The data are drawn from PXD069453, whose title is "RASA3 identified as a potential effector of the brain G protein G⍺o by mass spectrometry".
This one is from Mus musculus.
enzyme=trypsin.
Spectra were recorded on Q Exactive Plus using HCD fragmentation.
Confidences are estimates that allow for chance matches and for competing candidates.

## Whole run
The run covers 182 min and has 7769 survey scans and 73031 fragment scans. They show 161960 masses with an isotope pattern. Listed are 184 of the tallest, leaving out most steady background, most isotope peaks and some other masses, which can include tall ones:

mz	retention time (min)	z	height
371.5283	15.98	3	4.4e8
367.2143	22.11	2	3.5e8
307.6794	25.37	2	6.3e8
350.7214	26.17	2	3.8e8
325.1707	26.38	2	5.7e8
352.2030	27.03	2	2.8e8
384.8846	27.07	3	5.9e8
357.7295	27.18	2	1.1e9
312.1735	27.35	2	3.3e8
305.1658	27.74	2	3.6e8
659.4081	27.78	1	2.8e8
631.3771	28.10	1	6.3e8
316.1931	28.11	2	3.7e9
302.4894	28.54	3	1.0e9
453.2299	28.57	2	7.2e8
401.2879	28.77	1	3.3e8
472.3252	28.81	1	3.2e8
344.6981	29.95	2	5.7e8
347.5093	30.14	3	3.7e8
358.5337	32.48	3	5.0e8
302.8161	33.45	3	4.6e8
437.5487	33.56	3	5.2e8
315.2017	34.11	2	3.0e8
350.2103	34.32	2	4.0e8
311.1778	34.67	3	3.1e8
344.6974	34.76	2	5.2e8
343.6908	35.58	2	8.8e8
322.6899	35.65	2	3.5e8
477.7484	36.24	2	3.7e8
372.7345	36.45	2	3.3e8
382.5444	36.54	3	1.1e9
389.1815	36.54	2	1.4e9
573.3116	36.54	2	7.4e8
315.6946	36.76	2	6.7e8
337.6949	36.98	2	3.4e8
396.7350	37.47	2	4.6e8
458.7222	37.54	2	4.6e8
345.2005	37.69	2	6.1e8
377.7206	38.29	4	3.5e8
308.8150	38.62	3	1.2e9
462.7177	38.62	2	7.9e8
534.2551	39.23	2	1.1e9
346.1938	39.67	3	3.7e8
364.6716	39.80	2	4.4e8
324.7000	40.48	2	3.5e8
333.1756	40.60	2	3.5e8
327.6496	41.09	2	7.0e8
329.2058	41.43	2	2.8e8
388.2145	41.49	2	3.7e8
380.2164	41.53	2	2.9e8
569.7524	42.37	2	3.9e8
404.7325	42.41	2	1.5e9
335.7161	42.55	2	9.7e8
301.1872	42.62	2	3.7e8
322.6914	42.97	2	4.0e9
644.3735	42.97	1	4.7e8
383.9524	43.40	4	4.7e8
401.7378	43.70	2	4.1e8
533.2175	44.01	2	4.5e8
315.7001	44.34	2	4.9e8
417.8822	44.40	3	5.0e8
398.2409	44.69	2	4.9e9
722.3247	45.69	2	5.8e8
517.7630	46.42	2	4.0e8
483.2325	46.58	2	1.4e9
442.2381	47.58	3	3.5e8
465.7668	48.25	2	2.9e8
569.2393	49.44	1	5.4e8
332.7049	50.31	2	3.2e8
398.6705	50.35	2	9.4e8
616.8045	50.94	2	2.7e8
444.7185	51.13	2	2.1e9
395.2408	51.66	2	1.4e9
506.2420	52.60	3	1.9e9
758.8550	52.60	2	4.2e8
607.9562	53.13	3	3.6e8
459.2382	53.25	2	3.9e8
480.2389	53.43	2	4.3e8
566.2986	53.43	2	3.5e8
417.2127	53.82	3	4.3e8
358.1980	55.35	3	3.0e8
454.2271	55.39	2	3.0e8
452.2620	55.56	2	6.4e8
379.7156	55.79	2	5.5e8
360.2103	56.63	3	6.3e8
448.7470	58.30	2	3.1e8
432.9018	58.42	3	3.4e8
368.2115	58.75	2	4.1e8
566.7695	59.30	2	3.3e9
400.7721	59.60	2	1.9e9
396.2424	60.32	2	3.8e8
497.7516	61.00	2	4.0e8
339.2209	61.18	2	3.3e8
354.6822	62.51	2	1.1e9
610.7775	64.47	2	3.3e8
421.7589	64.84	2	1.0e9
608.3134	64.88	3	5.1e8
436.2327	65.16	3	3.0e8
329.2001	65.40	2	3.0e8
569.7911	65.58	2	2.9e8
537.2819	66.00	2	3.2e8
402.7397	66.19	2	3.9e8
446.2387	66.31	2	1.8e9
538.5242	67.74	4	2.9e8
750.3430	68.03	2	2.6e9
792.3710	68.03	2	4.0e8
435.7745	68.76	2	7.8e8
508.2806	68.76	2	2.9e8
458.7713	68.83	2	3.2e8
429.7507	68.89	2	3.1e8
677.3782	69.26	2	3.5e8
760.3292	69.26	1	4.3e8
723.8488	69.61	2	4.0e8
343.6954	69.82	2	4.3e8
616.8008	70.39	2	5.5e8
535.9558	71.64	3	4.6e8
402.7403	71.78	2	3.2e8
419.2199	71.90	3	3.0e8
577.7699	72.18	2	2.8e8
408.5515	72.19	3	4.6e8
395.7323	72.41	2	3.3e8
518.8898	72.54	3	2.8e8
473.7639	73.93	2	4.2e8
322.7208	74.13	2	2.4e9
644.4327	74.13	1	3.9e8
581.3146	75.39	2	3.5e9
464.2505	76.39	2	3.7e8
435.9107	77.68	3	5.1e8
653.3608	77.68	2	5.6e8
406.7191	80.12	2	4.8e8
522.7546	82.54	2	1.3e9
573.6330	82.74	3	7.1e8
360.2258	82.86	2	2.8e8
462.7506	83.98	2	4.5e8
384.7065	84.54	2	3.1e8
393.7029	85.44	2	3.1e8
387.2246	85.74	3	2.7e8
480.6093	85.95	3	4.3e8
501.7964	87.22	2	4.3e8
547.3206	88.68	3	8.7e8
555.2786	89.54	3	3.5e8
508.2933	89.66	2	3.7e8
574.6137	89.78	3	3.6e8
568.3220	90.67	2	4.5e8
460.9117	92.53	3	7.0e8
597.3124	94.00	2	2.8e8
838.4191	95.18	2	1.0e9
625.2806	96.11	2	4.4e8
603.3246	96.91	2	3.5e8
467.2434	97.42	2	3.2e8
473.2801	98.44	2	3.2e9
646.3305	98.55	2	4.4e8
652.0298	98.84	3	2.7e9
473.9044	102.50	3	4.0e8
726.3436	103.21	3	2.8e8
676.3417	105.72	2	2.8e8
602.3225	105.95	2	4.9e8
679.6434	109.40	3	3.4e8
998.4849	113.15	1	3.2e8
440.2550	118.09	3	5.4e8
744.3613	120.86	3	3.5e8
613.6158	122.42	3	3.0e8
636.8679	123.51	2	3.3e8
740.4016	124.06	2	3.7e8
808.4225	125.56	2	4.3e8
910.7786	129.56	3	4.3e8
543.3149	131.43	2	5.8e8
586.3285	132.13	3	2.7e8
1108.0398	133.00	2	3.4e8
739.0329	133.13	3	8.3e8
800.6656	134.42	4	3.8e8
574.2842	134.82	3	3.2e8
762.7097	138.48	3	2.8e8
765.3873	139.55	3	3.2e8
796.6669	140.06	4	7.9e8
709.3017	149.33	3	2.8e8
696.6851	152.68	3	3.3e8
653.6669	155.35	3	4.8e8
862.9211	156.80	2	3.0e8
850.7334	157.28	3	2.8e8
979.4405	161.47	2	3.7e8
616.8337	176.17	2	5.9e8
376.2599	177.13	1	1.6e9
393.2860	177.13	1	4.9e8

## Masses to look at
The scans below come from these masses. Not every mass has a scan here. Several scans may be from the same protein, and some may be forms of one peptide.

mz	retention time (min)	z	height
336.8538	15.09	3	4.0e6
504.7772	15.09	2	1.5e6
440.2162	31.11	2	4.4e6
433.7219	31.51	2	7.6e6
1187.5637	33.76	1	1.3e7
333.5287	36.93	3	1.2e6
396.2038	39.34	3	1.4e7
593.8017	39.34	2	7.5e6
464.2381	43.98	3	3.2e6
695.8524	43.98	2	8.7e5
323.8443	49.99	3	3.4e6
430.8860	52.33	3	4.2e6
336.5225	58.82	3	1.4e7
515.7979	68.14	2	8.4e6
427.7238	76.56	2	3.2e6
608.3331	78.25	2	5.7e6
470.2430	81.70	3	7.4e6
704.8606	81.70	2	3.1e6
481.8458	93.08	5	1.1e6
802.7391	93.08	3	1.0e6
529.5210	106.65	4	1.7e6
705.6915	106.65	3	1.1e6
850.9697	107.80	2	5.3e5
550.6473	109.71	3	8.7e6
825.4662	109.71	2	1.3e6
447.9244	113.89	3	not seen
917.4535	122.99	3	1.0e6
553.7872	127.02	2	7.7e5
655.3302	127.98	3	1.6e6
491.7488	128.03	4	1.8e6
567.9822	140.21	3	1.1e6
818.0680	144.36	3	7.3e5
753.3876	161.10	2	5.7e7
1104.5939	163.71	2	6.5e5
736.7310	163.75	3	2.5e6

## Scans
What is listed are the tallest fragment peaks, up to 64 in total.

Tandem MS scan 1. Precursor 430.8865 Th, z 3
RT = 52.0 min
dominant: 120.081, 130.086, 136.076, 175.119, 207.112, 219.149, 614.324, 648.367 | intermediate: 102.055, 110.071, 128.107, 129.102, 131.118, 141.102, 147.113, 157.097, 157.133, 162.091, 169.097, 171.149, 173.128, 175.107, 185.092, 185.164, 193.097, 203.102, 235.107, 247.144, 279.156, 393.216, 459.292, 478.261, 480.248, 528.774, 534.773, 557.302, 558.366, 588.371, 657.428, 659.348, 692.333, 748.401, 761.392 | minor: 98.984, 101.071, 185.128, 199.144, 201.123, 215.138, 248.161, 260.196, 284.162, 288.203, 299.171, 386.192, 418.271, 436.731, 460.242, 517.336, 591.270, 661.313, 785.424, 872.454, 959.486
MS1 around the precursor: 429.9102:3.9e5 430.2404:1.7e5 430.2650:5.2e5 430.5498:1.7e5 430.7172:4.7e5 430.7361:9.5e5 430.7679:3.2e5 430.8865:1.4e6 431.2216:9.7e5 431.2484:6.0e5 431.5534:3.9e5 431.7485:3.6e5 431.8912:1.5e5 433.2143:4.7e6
Putative peptide: SFPSSHGLTTTR (0.99)
From: SRC kinase signaling inhibitor 1 (Srcin1, Q9QWI6)
Matched peaks:
* 110.071 = imm. H
* 120.081 = imm. F
* 175.119 = y1
* 207.112 = a2
* 235.107 = b2
* 393.216 = y7++
* 436.731 = y8++
* 478.261 = y4
* 480.248 = y9++
* 528.774 = y10++
* 648.367 = y6
* 785.424 = y7
* 872.454 = y8
* 959.486 = y9

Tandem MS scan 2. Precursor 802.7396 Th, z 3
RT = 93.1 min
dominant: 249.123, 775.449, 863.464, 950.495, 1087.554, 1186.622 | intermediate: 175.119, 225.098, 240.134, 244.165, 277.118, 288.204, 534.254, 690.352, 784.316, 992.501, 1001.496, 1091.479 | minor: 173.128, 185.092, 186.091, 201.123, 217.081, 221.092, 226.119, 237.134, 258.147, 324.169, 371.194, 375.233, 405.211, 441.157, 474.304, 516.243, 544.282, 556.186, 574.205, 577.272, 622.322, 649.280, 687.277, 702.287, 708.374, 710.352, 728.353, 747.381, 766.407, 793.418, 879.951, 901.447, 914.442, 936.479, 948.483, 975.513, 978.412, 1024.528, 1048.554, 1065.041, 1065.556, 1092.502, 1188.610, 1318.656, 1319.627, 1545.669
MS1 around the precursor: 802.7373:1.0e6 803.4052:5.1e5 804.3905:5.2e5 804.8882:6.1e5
Putative peptide: FEKEDVDDIKVHSPYEVSIR via the M+1 peak (0.99)
From: Synaptosomal-associated protein 47 (Snap47, Q8R570)
Matched peaks:
* 173.128 = internal-SI-CO
* 175.119 = y1
* 185.092 = internal-SP
* 201.123 = internal-SI
* 225.098 = internal-HS
* 237.134 = internal-VH
* 240.134 = internal-EK-H2O
* 249.123 = a2
* 258.147 = internal-EK
* 277.118 = b2
* 288.204 = y2
* 324.169 = internal-VHS
* 375.233 = y3
* 405.211 = b3
* 474.304 = y4
* 516.243 = b4-H2O
* 534.254 = b4
* 544.282 = y9++
* 649.280 = b5
* 728.353 = b12++
* 766.407 = y6
* 863.464 = y7
* 936.479 = y16++
* 950.495 = y8
* 978.412 = b8
* 992.501 = y17-NH3++
* 1065.041 = y18++
* 1087.554 = y9
* 1091.479 = b9
* 1186.622 = y10
* 1318.656 = b11

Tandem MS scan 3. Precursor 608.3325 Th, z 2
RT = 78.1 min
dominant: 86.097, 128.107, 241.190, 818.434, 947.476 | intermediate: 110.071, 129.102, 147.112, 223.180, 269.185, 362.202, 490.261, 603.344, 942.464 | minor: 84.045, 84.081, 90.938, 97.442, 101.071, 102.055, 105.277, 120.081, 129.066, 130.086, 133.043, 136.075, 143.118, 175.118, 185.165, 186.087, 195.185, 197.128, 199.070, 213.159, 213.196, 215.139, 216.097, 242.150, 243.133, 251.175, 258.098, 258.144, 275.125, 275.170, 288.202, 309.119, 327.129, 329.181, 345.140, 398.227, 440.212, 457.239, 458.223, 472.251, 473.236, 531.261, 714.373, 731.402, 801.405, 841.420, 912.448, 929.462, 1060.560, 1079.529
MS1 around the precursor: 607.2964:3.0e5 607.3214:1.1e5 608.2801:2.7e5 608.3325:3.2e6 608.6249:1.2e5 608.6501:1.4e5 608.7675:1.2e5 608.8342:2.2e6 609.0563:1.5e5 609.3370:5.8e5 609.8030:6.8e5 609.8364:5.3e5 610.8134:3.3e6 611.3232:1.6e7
Putative peptide: LEELQLANSAK (0.85)
From: Myotubularin (Mtm1, Q9Z2C5)
Matched peaks:
* 84.045 = imm. E-H2O
* 84.081 = imm. K-NH3
* 86.097 = imm. L/I
* 101.071 = imm. Q
* 102.055 = imm. E
* 129.102 = y1-H2O
* 130.086 = y1-NH3
* 147.112 = y1
* 215.139 = a2
* 243.133 = b2
* 472.251 = y5-H2O
* 473.236 = y5-NH3
* 490.261 = y5
* 603.344 = y6
* 714.373 = y7-NH3
* 731.402 = y7

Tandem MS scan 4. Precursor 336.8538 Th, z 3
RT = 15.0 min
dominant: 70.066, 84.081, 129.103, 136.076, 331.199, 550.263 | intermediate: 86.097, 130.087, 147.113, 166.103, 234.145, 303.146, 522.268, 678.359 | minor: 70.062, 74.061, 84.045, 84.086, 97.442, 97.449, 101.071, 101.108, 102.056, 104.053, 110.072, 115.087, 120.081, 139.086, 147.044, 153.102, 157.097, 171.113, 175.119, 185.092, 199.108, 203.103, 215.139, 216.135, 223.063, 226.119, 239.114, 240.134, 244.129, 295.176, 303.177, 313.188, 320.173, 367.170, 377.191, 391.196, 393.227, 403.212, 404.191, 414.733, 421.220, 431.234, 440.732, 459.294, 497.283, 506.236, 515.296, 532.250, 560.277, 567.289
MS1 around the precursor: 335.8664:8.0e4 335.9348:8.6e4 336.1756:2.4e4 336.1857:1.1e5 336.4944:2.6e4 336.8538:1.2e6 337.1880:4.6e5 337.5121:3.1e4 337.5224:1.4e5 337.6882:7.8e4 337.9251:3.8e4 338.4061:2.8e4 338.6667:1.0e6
Putative peptide: YRTEKPSK (0.99)
From: SRC kinase signaling inhibitor 1 (Srcin1, Q9QWI6)
Matched peaks:
* 70.066 = imm. P
* 74.061 = y1++
* 84.045 = imm. E-H2O
* 84.081 = imm. K-NH3
* 101.108 = imm. K
* 102.056 = imm. E
* 129.103 = y1-H2O
* 130.087 = y1-NH3
* 136.076 = imm. Y
* 147.113 = y1
* 157.097 = y3-H2O++
* 166.103 = y3++
* 185.092 = internal-PS
* 216.135 = y2-H2O
* 234.145 = y2
* 303.146 = b2-NH3
* 313.188 = y3-H2O
* 320.173 = b2
* 331.199 = y3
* 393.227 = a3
* 403.212 = b3-H2O
* 404.191 = b3-NH3
* 414.733 = y7-NH3++
* 421.220 = b3
* 459.294 = y4
* 515.296 = internal-RTEK
* 522.268 = a4
* 532.250 = b4-H2O
* 550.263 = b4
* 678.359 = b5

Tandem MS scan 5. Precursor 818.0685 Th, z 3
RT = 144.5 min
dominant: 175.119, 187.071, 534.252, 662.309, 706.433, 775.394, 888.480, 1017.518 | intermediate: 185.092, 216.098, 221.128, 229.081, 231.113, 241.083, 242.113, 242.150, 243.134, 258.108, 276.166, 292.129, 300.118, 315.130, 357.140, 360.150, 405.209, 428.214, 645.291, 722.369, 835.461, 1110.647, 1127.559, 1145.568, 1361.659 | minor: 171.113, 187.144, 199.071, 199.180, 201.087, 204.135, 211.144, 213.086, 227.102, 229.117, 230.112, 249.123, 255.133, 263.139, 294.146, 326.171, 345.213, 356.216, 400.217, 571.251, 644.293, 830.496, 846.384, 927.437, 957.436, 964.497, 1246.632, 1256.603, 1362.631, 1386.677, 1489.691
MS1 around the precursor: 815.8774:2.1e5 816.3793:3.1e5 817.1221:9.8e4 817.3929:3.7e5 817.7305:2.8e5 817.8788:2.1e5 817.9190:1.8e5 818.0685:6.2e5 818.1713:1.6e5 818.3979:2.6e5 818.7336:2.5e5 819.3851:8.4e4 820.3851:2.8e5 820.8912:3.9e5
Putative peptide: unidentified

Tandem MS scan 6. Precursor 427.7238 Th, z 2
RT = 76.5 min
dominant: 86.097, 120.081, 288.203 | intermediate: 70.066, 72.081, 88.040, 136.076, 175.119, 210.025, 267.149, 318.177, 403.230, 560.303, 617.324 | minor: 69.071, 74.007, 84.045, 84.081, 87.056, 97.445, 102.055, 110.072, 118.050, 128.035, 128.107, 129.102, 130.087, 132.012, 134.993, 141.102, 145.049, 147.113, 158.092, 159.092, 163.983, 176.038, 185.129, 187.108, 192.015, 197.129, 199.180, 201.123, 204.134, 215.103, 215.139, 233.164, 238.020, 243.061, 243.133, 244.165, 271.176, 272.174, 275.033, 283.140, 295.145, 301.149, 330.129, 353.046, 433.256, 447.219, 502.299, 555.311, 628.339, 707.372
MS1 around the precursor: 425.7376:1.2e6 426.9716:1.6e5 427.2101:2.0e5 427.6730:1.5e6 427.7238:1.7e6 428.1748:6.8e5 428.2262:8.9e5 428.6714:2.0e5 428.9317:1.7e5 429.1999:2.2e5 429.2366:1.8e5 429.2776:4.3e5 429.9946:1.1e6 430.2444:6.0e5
Putative peptide: FFLENGK (0.99)
From: Synaptic vesicle glycoprotein 2A (Sv2a, Q9JIS5)
Matched peaks:
* 84.045 = imm. E-H2O
* 84.081 = imm. K-NH3
* 86.097 = imm. L/I
* 87.056 = imm. N
* 102.055 = imm. E
* 120.081 = imm. F
* 129.102 = y1-H2O
* 130.087 = y1-NH3
* 147.113 = y1
* 187.108 = y2-NH3
* 204.134 = y2
* 215.139 = internal-LE-CO
* 243.133 = internal-LE
* 267.149 = a2
* 295.145 = b2
* 301.149 = y3-NH3
* 318.177 = y3
* 447.219 = y4
* 560.303 = y5
* 707.372 = y6

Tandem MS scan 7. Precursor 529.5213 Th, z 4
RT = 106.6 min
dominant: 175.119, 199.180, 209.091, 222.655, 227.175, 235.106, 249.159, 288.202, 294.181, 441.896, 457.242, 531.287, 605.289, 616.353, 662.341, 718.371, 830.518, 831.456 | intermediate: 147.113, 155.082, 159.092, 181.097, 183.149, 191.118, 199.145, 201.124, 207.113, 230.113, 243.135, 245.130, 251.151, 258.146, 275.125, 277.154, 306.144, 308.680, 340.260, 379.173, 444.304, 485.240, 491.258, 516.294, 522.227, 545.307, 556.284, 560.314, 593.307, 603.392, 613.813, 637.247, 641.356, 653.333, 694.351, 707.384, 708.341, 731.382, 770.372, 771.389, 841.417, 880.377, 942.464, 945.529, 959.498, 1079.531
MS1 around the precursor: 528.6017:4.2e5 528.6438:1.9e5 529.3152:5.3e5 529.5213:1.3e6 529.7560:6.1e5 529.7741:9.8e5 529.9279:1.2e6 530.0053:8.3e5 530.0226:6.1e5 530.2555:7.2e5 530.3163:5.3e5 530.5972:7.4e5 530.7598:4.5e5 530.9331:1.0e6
Putative peptide: EPLYAAFPGSHLTN[Deamidated]GDLRR (0.85)
From: SRC kinase signaling inhibitor 1 (Srcin1, Q9QWI6)
Matched peaks:
* 175.119 = y1
* 209.091 = b2-H2O
* 222.655 = y3++
* 306.144 = internal-YAA
* 308.680 = y5++
* 379.173 = internal-PGSH
* 441.896 = y12+++
* 444.304 = y3
* 485.240 = b4-H2O
* 593.307 = internal-PGSHLT
* 613.813 = y11++
* 616.353 = y5
* 653.333 = y12-H2O++
* 662.341 = y12++
* 731.382 = y6
* 771.389 = y14++

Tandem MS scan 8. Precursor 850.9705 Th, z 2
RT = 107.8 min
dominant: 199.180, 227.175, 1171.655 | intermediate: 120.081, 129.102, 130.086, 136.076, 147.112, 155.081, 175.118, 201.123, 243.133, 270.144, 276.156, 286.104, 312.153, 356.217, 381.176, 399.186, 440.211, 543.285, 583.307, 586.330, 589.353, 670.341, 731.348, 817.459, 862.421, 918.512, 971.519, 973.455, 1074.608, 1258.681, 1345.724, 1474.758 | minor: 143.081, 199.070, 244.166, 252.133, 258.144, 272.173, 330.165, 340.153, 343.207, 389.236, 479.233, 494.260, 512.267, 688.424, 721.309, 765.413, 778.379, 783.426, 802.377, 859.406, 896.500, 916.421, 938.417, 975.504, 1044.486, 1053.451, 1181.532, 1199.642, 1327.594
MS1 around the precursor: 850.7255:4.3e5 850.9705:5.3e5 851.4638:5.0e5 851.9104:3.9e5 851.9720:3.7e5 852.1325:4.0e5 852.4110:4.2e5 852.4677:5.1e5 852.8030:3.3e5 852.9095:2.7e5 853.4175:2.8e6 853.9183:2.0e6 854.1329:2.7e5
Putative peptide: ILESSPGVTEVSIIEK (0.99)
From: Tubulin polyglutamylase complex subunit 2 (Tpgs2, Q66JT5)
Matched peaks:
* 129.102 = y1-H2O
* 130.086 = y1-NH3
* 147.112 = y1
* 155.081 = internal-PG
* 199.180 = a2
* 201.123 = internal-VT
* 227.175 = b2
* 243.133 = internal-LE
* 258.144 = y2-H2O
* 276.156 = y2
* 312.153 = internal-LES-H2O
* 330.165 = internal-LES
* 356.217 = b3
* 389.236 = y3
* 512.267 = b5-H2O
* 583.307 = internal-PGVTEV
* 586.330 = y11++
* 589.353 = y5
* 688.424 = y6
* 765.413 = b8-H2O
* 783.426 = b8
* 817.459 = y7
* 918.512 = y8
* 1074.608 = y10
* 1171.655 = y11
* 1258.681 = y12
* 1345.724 = y13
* 1474.758 = y14

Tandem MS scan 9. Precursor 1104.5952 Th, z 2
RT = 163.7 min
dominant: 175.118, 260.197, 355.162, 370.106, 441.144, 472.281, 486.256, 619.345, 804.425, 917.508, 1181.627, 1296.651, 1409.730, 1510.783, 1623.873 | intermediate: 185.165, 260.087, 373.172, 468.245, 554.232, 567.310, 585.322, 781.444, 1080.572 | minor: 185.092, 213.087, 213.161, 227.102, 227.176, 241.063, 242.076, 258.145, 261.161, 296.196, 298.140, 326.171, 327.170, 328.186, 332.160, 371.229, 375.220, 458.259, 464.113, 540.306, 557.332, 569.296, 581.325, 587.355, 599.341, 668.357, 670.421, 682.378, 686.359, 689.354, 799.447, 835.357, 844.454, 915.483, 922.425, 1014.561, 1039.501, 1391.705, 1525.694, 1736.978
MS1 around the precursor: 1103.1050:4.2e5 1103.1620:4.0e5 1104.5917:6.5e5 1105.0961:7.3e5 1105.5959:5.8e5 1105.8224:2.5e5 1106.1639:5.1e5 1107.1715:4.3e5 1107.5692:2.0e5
Putative peptide: LVDGSLLTLDTYLGQFPDIK (0.99)
From: Amphiphysin (Amph, Q7TQF7)
Matched peaks:
* 185.092 = internal-PD-CO
* 185.165 = a2
* 213.087 = internal-PD
* 213.161 = b2
* 227.176 = internal-LL
* 242.076 = internal-DGS-H2O
* 258.145 = internal-GSL
* 260.087 = internal-DGS
* 260.197 = y2
* 326.171 = internal-PDI
* 328.186 = b3
* 371.229 = internal-GSLL
* 373.172 = internal-DGSL
* 375.220 = y3
* 472.281 = y4
* 557.332 = a6
* 567.310 = b6-H2O
* 585.322 = b6
* 619.345 = y5
* 781.444 = b8-H2O
* 799.447 = b8
* 804.425 = y7
* 917.508 = y8
* 1080.572 = y9
* 1181.627 = y10
* 1296.651 = y11
* 1391.705 = y12-H2O
* 1409.730 = y12
* 1510.783 = y13
* 1623.873 = y14
* 1736.978 = y15

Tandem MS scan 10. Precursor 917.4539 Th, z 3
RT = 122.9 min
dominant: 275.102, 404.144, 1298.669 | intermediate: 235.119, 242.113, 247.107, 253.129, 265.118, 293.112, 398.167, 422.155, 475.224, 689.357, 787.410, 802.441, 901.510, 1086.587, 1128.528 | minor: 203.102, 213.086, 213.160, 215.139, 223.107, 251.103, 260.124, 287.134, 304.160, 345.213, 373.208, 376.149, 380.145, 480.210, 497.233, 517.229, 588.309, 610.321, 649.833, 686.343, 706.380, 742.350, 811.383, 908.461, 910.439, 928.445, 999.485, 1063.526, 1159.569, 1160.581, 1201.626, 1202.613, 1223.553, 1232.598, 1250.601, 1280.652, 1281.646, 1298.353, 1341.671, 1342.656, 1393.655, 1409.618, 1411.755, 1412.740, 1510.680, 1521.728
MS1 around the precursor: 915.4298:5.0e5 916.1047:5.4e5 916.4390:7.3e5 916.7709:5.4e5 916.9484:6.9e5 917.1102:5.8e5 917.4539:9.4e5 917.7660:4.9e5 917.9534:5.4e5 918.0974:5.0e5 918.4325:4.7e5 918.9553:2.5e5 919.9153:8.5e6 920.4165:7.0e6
Putative peptide: unknown

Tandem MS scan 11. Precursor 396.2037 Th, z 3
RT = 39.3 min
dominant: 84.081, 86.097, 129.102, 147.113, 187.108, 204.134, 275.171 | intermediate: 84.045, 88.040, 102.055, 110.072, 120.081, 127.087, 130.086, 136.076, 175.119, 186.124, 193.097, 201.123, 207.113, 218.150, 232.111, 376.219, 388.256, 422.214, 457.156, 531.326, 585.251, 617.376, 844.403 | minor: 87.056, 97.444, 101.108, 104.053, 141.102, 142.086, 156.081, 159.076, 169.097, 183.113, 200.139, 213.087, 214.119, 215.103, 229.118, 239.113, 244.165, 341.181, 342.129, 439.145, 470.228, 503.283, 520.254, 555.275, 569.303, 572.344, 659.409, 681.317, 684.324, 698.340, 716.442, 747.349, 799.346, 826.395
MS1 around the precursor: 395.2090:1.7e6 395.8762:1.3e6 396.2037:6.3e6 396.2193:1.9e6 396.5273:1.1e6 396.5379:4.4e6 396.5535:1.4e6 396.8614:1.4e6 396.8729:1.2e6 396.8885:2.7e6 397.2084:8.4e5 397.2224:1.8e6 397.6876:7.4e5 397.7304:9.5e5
Putative peptide: DVKPDEDLAGK (0.99)
From: SRC kinase signaling inhibitor 1 (Srcin1, Q9QWI6)
Matched peaks:
* 84.045 = imm. E-H2O
* 84.081 = imm. K-NH3
* 86.097 = imm. L/I
* 88.040 = a1
* 101.108 = imm. K
* 102.055 = imm. E
* 129.102 = y1-H2O
* 130.086 = y1-NH3
* 147.113 = y1
* 186.124 = y2-H2O
* 187.108 = a2
* 204.134 = y2
* 215.103 = b2
* 275.171 = y3
* 341.181 = internal-KPD
* 342.129 = internal-PDE
* 388.256 = y4
* 457.156 = internal-PDED
* 470.228 = internal-KPDE
* 503.283 = y5
* 555.275 = b5
* 684.324 = b6
* 747.349 = y7
* 799.346 = b7
* 826.395 = y8-H2O
* 844.403 = y8

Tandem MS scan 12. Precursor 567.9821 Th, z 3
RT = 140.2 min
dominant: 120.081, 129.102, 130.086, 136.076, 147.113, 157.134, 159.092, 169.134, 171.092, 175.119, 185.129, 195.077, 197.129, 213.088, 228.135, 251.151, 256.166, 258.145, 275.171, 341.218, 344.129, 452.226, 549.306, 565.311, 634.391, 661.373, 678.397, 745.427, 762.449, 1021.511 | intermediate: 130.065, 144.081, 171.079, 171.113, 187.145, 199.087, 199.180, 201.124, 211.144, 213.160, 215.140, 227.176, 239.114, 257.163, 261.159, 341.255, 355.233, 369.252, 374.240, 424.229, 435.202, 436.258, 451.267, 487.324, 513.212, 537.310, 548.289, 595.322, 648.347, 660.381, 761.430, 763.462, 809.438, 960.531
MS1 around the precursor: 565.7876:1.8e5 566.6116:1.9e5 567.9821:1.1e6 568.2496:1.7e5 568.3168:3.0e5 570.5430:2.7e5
Putative peptide: unknown

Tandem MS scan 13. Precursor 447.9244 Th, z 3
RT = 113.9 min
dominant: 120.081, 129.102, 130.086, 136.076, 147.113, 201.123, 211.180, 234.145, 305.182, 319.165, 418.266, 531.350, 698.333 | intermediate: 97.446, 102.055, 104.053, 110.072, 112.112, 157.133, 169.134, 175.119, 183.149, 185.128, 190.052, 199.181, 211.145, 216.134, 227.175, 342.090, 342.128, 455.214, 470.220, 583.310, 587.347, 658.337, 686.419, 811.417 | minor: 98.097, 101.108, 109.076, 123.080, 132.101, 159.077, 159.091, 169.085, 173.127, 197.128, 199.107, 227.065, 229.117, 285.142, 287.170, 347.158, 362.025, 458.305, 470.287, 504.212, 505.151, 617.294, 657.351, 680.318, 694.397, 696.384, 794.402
Putative peptide: no reliable match

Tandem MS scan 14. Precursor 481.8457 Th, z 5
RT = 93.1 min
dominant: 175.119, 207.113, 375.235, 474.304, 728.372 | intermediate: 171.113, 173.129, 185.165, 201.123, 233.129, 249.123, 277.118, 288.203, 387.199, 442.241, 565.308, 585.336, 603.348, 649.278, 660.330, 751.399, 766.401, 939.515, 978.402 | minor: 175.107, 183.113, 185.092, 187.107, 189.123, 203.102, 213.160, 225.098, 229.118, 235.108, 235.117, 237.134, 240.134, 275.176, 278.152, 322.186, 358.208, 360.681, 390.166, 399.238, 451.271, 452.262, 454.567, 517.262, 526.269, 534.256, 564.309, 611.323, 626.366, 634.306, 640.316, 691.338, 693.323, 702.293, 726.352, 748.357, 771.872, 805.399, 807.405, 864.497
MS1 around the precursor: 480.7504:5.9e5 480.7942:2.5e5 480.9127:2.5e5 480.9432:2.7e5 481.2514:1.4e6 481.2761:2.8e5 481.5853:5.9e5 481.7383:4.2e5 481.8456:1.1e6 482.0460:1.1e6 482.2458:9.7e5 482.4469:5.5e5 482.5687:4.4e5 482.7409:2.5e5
Putative peptide: FEKEDVDDIKVHSPYEVSIR (0.99)
From: Synaptosomal-associated protein 47 (Snap47, Q8R570)
Matched peaks:
* 173.129 = internal-SI-CO
* 175.119 = y1
* 183.113 = internal-SI-H2O
* 185.092 = internal-SP
* 187.107 = internal-VS
* 201.123 = internal-SI
* 225.098 = internal-HS
* 229.118 = internal-DI
* 237.134 = internal-VH
* 249.123 = a2
* 277.118 = b2
* 288.203 = y2
* 358.208 = y3-NH3
* 375.235 = y3
* 387.199 = b3-H2O
* 390.166 = internal-PYE
* 452.262 = internal-KVHS
* 474.304 = y4
* 534.256 = b4
* 585.336 = y5-H2O
* 603.348 = y5
* 649.278 = b5
* 728.372 = b12++
* 748.357 = b6
* 766.401 = y6
* 771.872 = b13++
* 978.402 = b8

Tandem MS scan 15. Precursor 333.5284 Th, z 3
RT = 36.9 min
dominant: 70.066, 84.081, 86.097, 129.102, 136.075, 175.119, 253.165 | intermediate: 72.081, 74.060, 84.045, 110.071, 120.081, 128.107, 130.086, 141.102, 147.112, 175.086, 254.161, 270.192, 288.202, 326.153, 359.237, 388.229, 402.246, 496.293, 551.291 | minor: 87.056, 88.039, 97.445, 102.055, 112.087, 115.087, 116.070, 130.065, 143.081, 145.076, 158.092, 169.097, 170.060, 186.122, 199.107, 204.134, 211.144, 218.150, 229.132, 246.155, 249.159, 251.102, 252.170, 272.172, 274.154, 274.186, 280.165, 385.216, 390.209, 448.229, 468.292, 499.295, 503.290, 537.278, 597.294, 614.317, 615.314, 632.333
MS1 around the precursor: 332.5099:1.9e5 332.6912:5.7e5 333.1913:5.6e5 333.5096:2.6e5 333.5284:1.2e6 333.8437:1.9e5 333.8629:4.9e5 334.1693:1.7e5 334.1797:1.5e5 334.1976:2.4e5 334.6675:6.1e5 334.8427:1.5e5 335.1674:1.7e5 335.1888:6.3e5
Putative peptide: LRPETNLR (0.99)
From: Metabotropic glutamate receptor 5 (Grm5, Q3UVX5)
Matched peaks:
* 70.066 = imm. P
* 74.060 = imm. T
* 84.045 = imm. E-H2O
* 86.097 = imm. L/I
* 87.056 = imm. N
* 102.055 = imm. E
* 112.087 = imm. R-NH3
* 158.092 = y1-NH3
* 175.119 = y1
* 253.165 = b2-NH3
* 270.192 = b2
* 288.202 = y2
* 385.216 = y3-NH3
* 402.246 = y3
* 468.292 = a4
* 496.293 = b4
* 503.290 = y4
* 614.317 = y5-H2O
* 615.314 = y5-NH3
* 632.333 = y5

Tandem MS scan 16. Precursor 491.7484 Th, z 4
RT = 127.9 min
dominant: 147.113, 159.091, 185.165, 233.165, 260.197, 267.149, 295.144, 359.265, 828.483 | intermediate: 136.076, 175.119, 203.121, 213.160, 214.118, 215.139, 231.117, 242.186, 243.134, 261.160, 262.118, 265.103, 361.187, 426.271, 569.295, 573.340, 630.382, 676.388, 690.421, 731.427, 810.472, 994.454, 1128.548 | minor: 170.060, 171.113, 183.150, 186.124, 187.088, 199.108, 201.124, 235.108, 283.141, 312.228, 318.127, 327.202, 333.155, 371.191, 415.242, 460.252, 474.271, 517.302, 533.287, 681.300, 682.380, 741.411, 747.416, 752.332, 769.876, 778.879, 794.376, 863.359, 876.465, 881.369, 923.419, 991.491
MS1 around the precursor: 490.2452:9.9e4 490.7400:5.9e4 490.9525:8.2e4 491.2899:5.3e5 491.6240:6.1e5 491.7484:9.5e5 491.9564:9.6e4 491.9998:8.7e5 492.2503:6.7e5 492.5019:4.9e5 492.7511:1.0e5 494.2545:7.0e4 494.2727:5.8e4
Putative peptide: FFLENGKHDEAWMVLK (0.99)
From: Synaptic vesicle glycoprotein 2A (Sv2a, Q9JIS5)
Matched peaks:
* 147.113 = y1
* 159.091 = imm. W
* 242.186 = y2-H2O
* 260.197 = y2
* 267.149 = a2
* 295.144 = b2
* 359.265 = y3
* 676.388 = y5
* 747.416 = y6
* 769.876 = y13-H2O++
* 778.879 = y13++
* 876.465 = y7
* 991.491 = y8
* 1128.548 = y9
Probably co-isolated: VIVNFAPTIQEIK, 3+, precursor 491.29. Ions: b2 213.160, b3 312.228, b4 426.271, y4 517.302, b5 573.340, y5 630.382, y6 731.427, y7 828.483

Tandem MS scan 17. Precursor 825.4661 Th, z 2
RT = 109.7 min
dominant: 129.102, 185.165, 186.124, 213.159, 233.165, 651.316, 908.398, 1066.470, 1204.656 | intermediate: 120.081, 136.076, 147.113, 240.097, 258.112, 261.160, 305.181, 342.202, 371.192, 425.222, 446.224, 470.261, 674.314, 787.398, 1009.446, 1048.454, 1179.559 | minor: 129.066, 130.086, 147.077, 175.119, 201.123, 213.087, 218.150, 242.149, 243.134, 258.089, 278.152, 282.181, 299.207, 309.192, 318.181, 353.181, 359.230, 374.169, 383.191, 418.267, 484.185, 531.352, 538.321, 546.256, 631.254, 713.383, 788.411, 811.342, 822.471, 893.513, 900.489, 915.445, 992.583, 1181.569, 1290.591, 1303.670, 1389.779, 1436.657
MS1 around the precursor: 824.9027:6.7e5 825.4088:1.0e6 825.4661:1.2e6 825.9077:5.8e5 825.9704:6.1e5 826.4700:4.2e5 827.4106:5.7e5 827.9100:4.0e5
Putative peptide: FIGKPDVAYQLISAK (0.99)
From: Synaptosomal-associated protein 47 (Snap47, Q8R570)
Matched peaks:
* 120.081 = imm. F
* 129.102 = y1-H2O
* 130.086 = y1-NH3
* 136.076 = imm. Y
* 147.113 = y1
* 201.123 = y2-NH3
* 218.150 = y2
* 233.165 = a2
* 261.160 = b2
* 299.207 = internal-IGK
* 305.181 = y3
* 318.181 = b3
* 383.191 = internal-PDVA
* 418.267 = y4
* 531.352 = y5
* 546.256 = internal-PDVAY
* 674.314 = internal-PDVAYQ
* 822.471 = y7
* 893.513 = y8
* 992.583 = y9
* 1204.656 = y11
* 1389.779 = y13
Probably co-isolated: VIEQLGTPC[Carbamidomethyl]PEFMK, 2+, precursor 824.91. Ions: b2 213.159, y2 278.152, b3 342.202, y3 425.222, b4 470.261, y5 651.316, y6 811.342, y7 908.398, y8 1009.446, y9 1066.470, y10 1179.559, y12 1436.657

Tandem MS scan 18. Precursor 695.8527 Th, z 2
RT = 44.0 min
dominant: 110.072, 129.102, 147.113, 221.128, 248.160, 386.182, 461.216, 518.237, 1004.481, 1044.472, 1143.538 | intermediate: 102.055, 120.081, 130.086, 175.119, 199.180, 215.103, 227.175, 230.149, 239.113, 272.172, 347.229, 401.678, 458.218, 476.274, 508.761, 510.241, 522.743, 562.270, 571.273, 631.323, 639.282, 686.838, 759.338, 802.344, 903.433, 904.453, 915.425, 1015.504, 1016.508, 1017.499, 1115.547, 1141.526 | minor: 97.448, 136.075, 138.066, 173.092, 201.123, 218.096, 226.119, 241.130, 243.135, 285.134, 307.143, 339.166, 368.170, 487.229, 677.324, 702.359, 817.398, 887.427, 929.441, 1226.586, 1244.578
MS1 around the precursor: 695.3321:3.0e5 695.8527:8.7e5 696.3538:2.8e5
Putative peptide: TRHDEYLEVTK (0.99)
From: Microtubule-associated protein 1A (Map1a, Q9QYR6)
Matched peaks:
* 102.055 = imm. E
* 110.072 = imm. H
* 129.102 = y1-H2O
* 130.086 = y1-NH3
* 136.075 = imm. Y
* 147.113 = y1
* 201.123 = internal-VT
* 230.149 = y2-H2O
* 241.130 = b2-NH3
* 243.135 = internal-LE
* 248.160 = y2
* 347.229 = y3
* 401.678 = b6++
* 458.218 = b7++
* 476.274 = y4
* 510.241 = b4
* 522.743 = b8++
* 639.282 = b5
* 686.838 = parent-H2O++
* 802.344 = b6
* 915.425 = b7
* 1044.472 = b8
* 1115.547 = y9-H2O
* 1143.538 = b9
* 1226.586 = b10-H2O
* 1244.578 = b10

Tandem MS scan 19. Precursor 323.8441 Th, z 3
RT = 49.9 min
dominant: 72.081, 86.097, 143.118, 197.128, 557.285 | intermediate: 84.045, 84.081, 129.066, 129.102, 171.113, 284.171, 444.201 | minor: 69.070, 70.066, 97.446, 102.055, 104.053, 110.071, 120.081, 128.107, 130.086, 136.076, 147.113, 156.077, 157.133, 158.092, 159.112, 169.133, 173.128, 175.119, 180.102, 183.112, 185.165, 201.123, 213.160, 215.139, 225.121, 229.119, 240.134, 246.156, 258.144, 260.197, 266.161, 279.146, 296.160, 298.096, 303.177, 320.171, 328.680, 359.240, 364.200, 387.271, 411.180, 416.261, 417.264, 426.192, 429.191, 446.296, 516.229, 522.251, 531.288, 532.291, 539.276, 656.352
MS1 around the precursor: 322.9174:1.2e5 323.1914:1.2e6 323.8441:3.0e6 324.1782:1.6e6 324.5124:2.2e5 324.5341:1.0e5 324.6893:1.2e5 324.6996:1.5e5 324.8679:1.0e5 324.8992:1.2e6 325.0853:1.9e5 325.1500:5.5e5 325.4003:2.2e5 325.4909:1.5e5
Putative peptide: EIAVLC[Carbamidomethyl]HK (0.99)
From: Amphiphysin (Amph, Q7TQF7)
Matched peaks:
* 72.081 = imm. V
* 84.045 = imm. E-H2O
* 84.081 = imm. K-NH3
* 86.097 = imm. L/I
* 102.055 = a1
* 110.071 = imm. H
* 129.102 = y1-H2O
* 130.086 = y1-NH3
* 143.118 = internal-AV-CO
* 147.113 = y1
* 171.113 = internal-AV
* 185.165 = internal-VL-CO
* 213.160 = internal-VL
* 215.139 = a2
* 225.121 = b2-H2O
* 266.161 = y2-H2O
* 279.146 = y4++
* 284.171 = y2
* 296.160 = b3-H2O
* 298.096 = internal-C[Carbamidomethyl]H
* 320.171 = y5-NH3++
* 328.680 = y5++
* 364.200 = y6++
* 411.180 = internal-LC[Carbamidomethyl]H
* 426.192 = y3-H2O
* 444.201 = y3
* 539.276 = y4-H2O
* 557.285 = y4
* 656.352 = y5

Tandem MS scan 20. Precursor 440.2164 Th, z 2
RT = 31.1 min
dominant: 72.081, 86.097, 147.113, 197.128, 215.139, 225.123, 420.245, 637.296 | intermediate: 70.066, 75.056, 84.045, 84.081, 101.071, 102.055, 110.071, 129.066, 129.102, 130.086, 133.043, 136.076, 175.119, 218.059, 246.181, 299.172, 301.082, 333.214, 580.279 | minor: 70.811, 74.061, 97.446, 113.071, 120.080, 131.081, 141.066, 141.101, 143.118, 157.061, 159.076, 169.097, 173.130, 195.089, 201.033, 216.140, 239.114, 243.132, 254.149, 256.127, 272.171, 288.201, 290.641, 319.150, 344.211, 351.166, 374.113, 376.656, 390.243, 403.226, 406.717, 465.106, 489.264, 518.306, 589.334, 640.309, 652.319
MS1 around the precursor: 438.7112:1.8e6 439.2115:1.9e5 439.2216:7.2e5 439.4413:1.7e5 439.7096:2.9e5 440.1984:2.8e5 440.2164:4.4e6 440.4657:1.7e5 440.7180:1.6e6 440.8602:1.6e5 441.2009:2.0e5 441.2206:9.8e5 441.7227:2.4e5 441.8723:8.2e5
Putative peptide: ELGC[Carbamidomethyl]SSVK (0.99)
From: Ketosamine-3-kinase (Fn3krp, Q8K274)
Matched peaks:
* 72.081 = imm. V
* 84.045 = imm. E-H2O
* 84.081 = imm. K-NH3
* 86.097 = imm. L/I
* 102.055 = a1
* 129.102 = y1-H2O
* 130.086 = y1-NH3
* 133.043 = imm. C(cam)
* 147.113 = y1
* 215.139 = a2
* 216.140 = a2 13C
* 218.059 = internal-GC[Carbamidomethyl]
* 225.123 = b2-H2O
* 243.132 = b2
* 246.181 = y2
* 290.641 = y5++
* 319.150 = y6++
* 333.214 = y3
* 420.245 = y4
* 580.279 = y5
* 637.296 = y6

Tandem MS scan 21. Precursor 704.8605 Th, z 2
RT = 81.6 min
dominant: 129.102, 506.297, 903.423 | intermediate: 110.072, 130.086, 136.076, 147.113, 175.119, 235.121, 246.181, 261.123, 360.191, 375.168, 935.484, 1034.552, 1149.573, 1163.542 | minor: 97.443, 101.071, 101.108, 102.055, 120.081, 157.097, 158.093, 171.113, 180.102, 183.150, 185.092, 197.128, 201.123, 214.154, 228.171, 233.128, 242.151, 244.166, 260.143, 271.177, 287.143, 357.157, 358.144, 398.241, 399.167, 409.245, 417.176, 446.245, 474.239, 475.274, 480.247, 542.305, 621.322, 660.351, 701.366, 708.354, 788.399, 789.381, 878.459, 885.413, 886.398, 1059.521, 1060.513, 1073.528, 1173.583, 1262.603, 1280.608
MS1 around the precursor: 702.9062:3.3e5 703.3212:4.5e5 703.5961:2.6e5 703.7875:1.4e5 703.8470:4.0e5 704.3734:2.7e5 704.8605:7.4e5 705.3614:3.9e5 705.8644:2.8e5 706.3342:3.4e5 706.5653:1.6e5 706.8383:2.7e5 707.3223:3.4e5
Putative peptide: KMDVGGLSDPYVK (0.99)
From: Synaptotagmin-1 (Syt1, P46096) (or a close relative)
Matched peaks:
* 101.108 = a1
* 129.102 = y1-H2O
* 130.086 = y1-NH3
* 136.076 = imm. Y
* 147.113 = y1
* 157.097 = internal-VG
* 171.113 = internal-GL
* 201.123 = internal-LS
* 228.171 = y2-H2O
* 233.128 = internal-PY-CO
* 246.181 = y2
* 260.143 = b2
* 261.123 = internal-PY
* 357.157 = b3-H2O
* 358.144 = b3-NH3
* 360.191 = internal-PYV
* 375.168 = b3
* 409.245 = y3
* 446.245 = a4
* 474.239 = b4
* 506.297 = y4
* 621.322 = y5
* 701.366 = b7
* 708.354 = y6
* 788.399 = b8
* 878.459 = y8
* 885.413 = b9-H2O
* 886.398 = b9-NH3
* 903.423 = b9
* 935.484 = y9
* 1034.552 = y10
* 1149.573 = y11
* 1163.542 = b11
* 1262.603 = b12
* 1280.608 = y12

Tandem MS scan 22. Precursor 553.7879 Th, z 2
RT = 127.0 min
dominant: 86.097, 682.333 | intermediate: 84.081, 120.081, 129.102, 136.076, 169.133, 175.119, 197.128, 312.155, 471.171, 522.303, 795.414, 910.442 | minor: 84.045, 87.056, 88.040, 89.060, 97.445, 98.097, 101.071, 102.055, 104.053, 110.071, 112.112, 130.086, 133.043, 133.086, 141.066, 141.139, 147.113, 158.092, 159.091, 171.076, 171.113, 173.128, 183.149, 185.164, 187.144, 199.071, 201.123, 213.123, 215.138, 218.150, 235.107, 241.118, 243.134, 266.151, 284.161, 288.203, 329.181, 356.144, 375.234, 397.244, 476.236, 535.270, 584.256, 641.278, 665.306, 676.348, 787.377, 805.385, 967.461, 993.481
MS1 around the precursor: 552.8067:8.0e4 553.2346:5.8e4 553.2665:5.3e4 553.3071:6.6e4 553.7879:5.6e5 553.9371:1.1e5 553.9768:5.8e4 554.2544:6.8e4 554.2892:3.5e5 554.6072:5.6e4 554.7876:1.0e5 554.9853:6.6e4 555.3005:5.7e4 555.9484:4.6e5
Putative peptide: [Delta:H(2)C(2)]-LGDIC[Carbamidomethyl]FSLR (0.80)
From: Synaptotagmin-1 (Syt1, P46096) (or a close relative), if the peptide is right
Matched peaks:
* 86.097 = imm. L/I
* 88.040 = imm. D
* 112.112 = a1
* 120.081 = imm. F
* 133.043 = imm. C(cam)
* 158.092 = y1-NH3
* 169.133 = a2
* 173.128 = internal-SL-CO
* 175.119 = y1
* 197.128 = b2
* 201.123 = internal-SL
* 235.107 = internal-FS
* 284.161 = a3
* 288.203 = y2
* 312.155 = b3
* 375.234 = y3
* 522.303 = y4
* 665.306 = y5-NH3
* 682.333 = y5
* 795.414 = y6
* 910.442 = y7
* 967.461 = y8

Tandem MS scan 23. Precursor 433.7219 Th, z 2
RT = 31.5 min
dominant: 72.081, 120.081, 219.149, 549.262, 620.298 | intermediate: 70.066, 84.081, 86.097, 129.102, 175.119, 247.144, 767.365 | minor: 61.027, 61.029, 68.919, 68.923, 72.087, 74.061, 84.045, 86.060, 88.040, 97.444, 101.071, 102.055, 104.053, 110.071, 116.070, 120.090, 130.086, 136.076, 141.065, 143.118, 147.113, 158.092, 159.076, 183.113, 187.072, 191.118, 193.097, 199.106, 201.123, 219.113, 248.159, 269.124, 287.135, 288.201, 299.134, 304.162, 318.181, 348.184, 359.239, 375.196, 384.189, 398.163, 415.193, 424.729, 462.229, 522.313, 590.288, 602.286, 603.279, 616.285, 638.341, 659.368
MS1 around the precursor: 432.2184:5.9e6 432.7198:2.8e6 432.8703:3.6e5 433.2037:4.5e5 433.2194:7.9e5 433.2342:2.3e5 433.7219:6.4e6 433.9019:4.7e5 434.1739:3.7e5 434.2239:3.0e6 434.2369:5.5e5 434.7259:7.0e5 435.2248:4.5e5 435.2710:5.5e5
Putative peptide: VFASSAER (0.99)
From: Synaptosomal-associated protein 47 (Snap47, Q8R570)
Matched peaks:
* 72.081 = imm. V
* 84.045 = imm. E-H2O
* 102.055 = imm. E
* 120.081 = imm. F
* 141.065 = internal-AS-H2O
* 158.092 = y1-NH3
* 159.076 = internal-AS
* 175.119 = y1
* 191.118 = internal-FA-CO
* 219.113 = internal-FA
* 219.149 = a2
* 247.144 = b2
* 287.135 = y2-NH3
* 304.162 = y2
* 318.181 = b3
* 375.196 = y3
* 384.189 = y7++
* 462.229 = y4
* 549.262 = y5
* 602.286 = y6-H2O
* 603.279 = y6-NH3
* 620.298 = y6
* 767.365 = y7

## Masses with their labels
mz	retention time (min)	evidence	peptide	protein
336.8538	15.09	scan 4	YRTEKPSK	Srcin1
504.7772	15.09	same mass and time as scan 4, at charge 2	YRTEKPSK	Srcin1
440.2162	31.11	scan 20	ELGC[Carbamidomethyl]SSVK	Fn3krp
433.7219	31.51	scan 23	VFASSAER	Snap47
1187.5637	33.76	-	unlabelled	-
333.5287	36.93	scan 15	LRPETNLR	Grm5
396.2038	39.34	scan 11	DVKPDEDLAGK	Srcin1
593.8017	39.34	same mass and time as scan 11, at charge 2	DVKPDEDLAGK	Srcin1
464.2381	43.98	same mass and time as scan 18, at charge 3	TRHDEYLEVTK	Map1a
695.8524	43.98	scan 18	TRHDEYLEVTK	Map1a
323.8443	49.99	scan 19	EIAVLC[Carbamidomethyl]HK	Amph
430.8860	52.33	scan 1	SFPSSHGLTTTR	Srcin1
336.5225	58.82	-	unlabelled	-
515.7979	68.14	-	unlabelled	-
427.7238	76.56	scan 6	FFLENGK	Sv2a
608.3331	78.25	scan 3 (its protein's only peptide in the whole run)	LEELQLANSAK	Mtm1 (rests on one peptide)
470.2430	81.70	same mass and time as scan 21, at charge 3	KMDVGGLSDPYVK	Syt1 (or a close relative)
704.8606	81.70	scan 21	KMDVGGLSDPYVK	Syt1 (or a close relative)
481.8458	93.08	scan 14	FEKEDVDDIKVHSPYEVSIR	Snap47
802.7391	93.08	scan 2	FEKEDVDDIKVHSPYEVSIR via the M+1 peak	Snap47
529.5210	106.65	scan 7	EPLYAAFPGSHLTN[Deamidated]GDLRR	Srcin1
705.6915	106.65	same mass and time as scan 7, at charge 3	EPLYAAFPGSHLTN[Deamidated]GDLRR	Srcin1
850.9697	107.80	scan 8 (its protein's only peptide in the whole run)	ILESSPGVTEVSIIEK	Tpgs2 (rests on one peptide)
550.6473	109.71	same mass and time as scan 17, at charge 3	FIGKPDVAYQLISAK	Snap47
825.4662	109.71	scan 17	FIGKPDVAYQLISAK	Snap47
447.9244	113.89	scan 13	unlabelled	-
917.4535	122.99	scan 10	unlabelled	-
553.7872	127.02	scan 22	[Delta:H(2)C(2)]-LGDIC[Carbamidomethyl]FSLR (uncertain)	Syt1 (or a close relative), if the peptide is right
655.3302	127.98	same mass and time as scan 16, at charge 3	FFLENGKHDEAWMVLK	Sv2a
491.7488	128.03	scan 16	FFLENGKHDEAWMVLK	Sv2a
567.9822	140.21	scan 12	unlabelled	-
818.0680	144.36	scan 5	unlabelled	-
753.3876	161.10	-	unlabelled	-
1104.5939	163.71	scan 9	LVDGSLLTLDTYLGQFPDIK	Amph
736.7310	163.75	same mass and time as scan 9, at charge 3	LVDGSLLTLDTYLGQFPDIK	Amph

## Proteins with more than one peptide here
- Scans 1, 4, 7 and 11: 4 peptides of SRC kinase signaling inhibitor 1 (Srcin1, Q9QWI6). These scans cover residues 329-347, 441-451, 1062-1069 and 1079-1090 of its 1250 residues.
- Scans 2, 14, 17 and 23: 3 peptides of Synaptosomal-associated protein 47 (Snap47, Q8R570). These scans cover residues 249-268, 271-285 and 314-321 of its 413 residues.
- Scans 6 and 16: 2 peptides of Synaptic vesicle glycoprotein 2A (Sv2a, Q9JIS5). These scans cover residues 360-375 of its 742 residues.
- Scans 9 and 19: 2 peptides of Amphiphysin (Amph, Q7TQF7). These scans cover residues 113-132 and 219-226 of its 686 residues.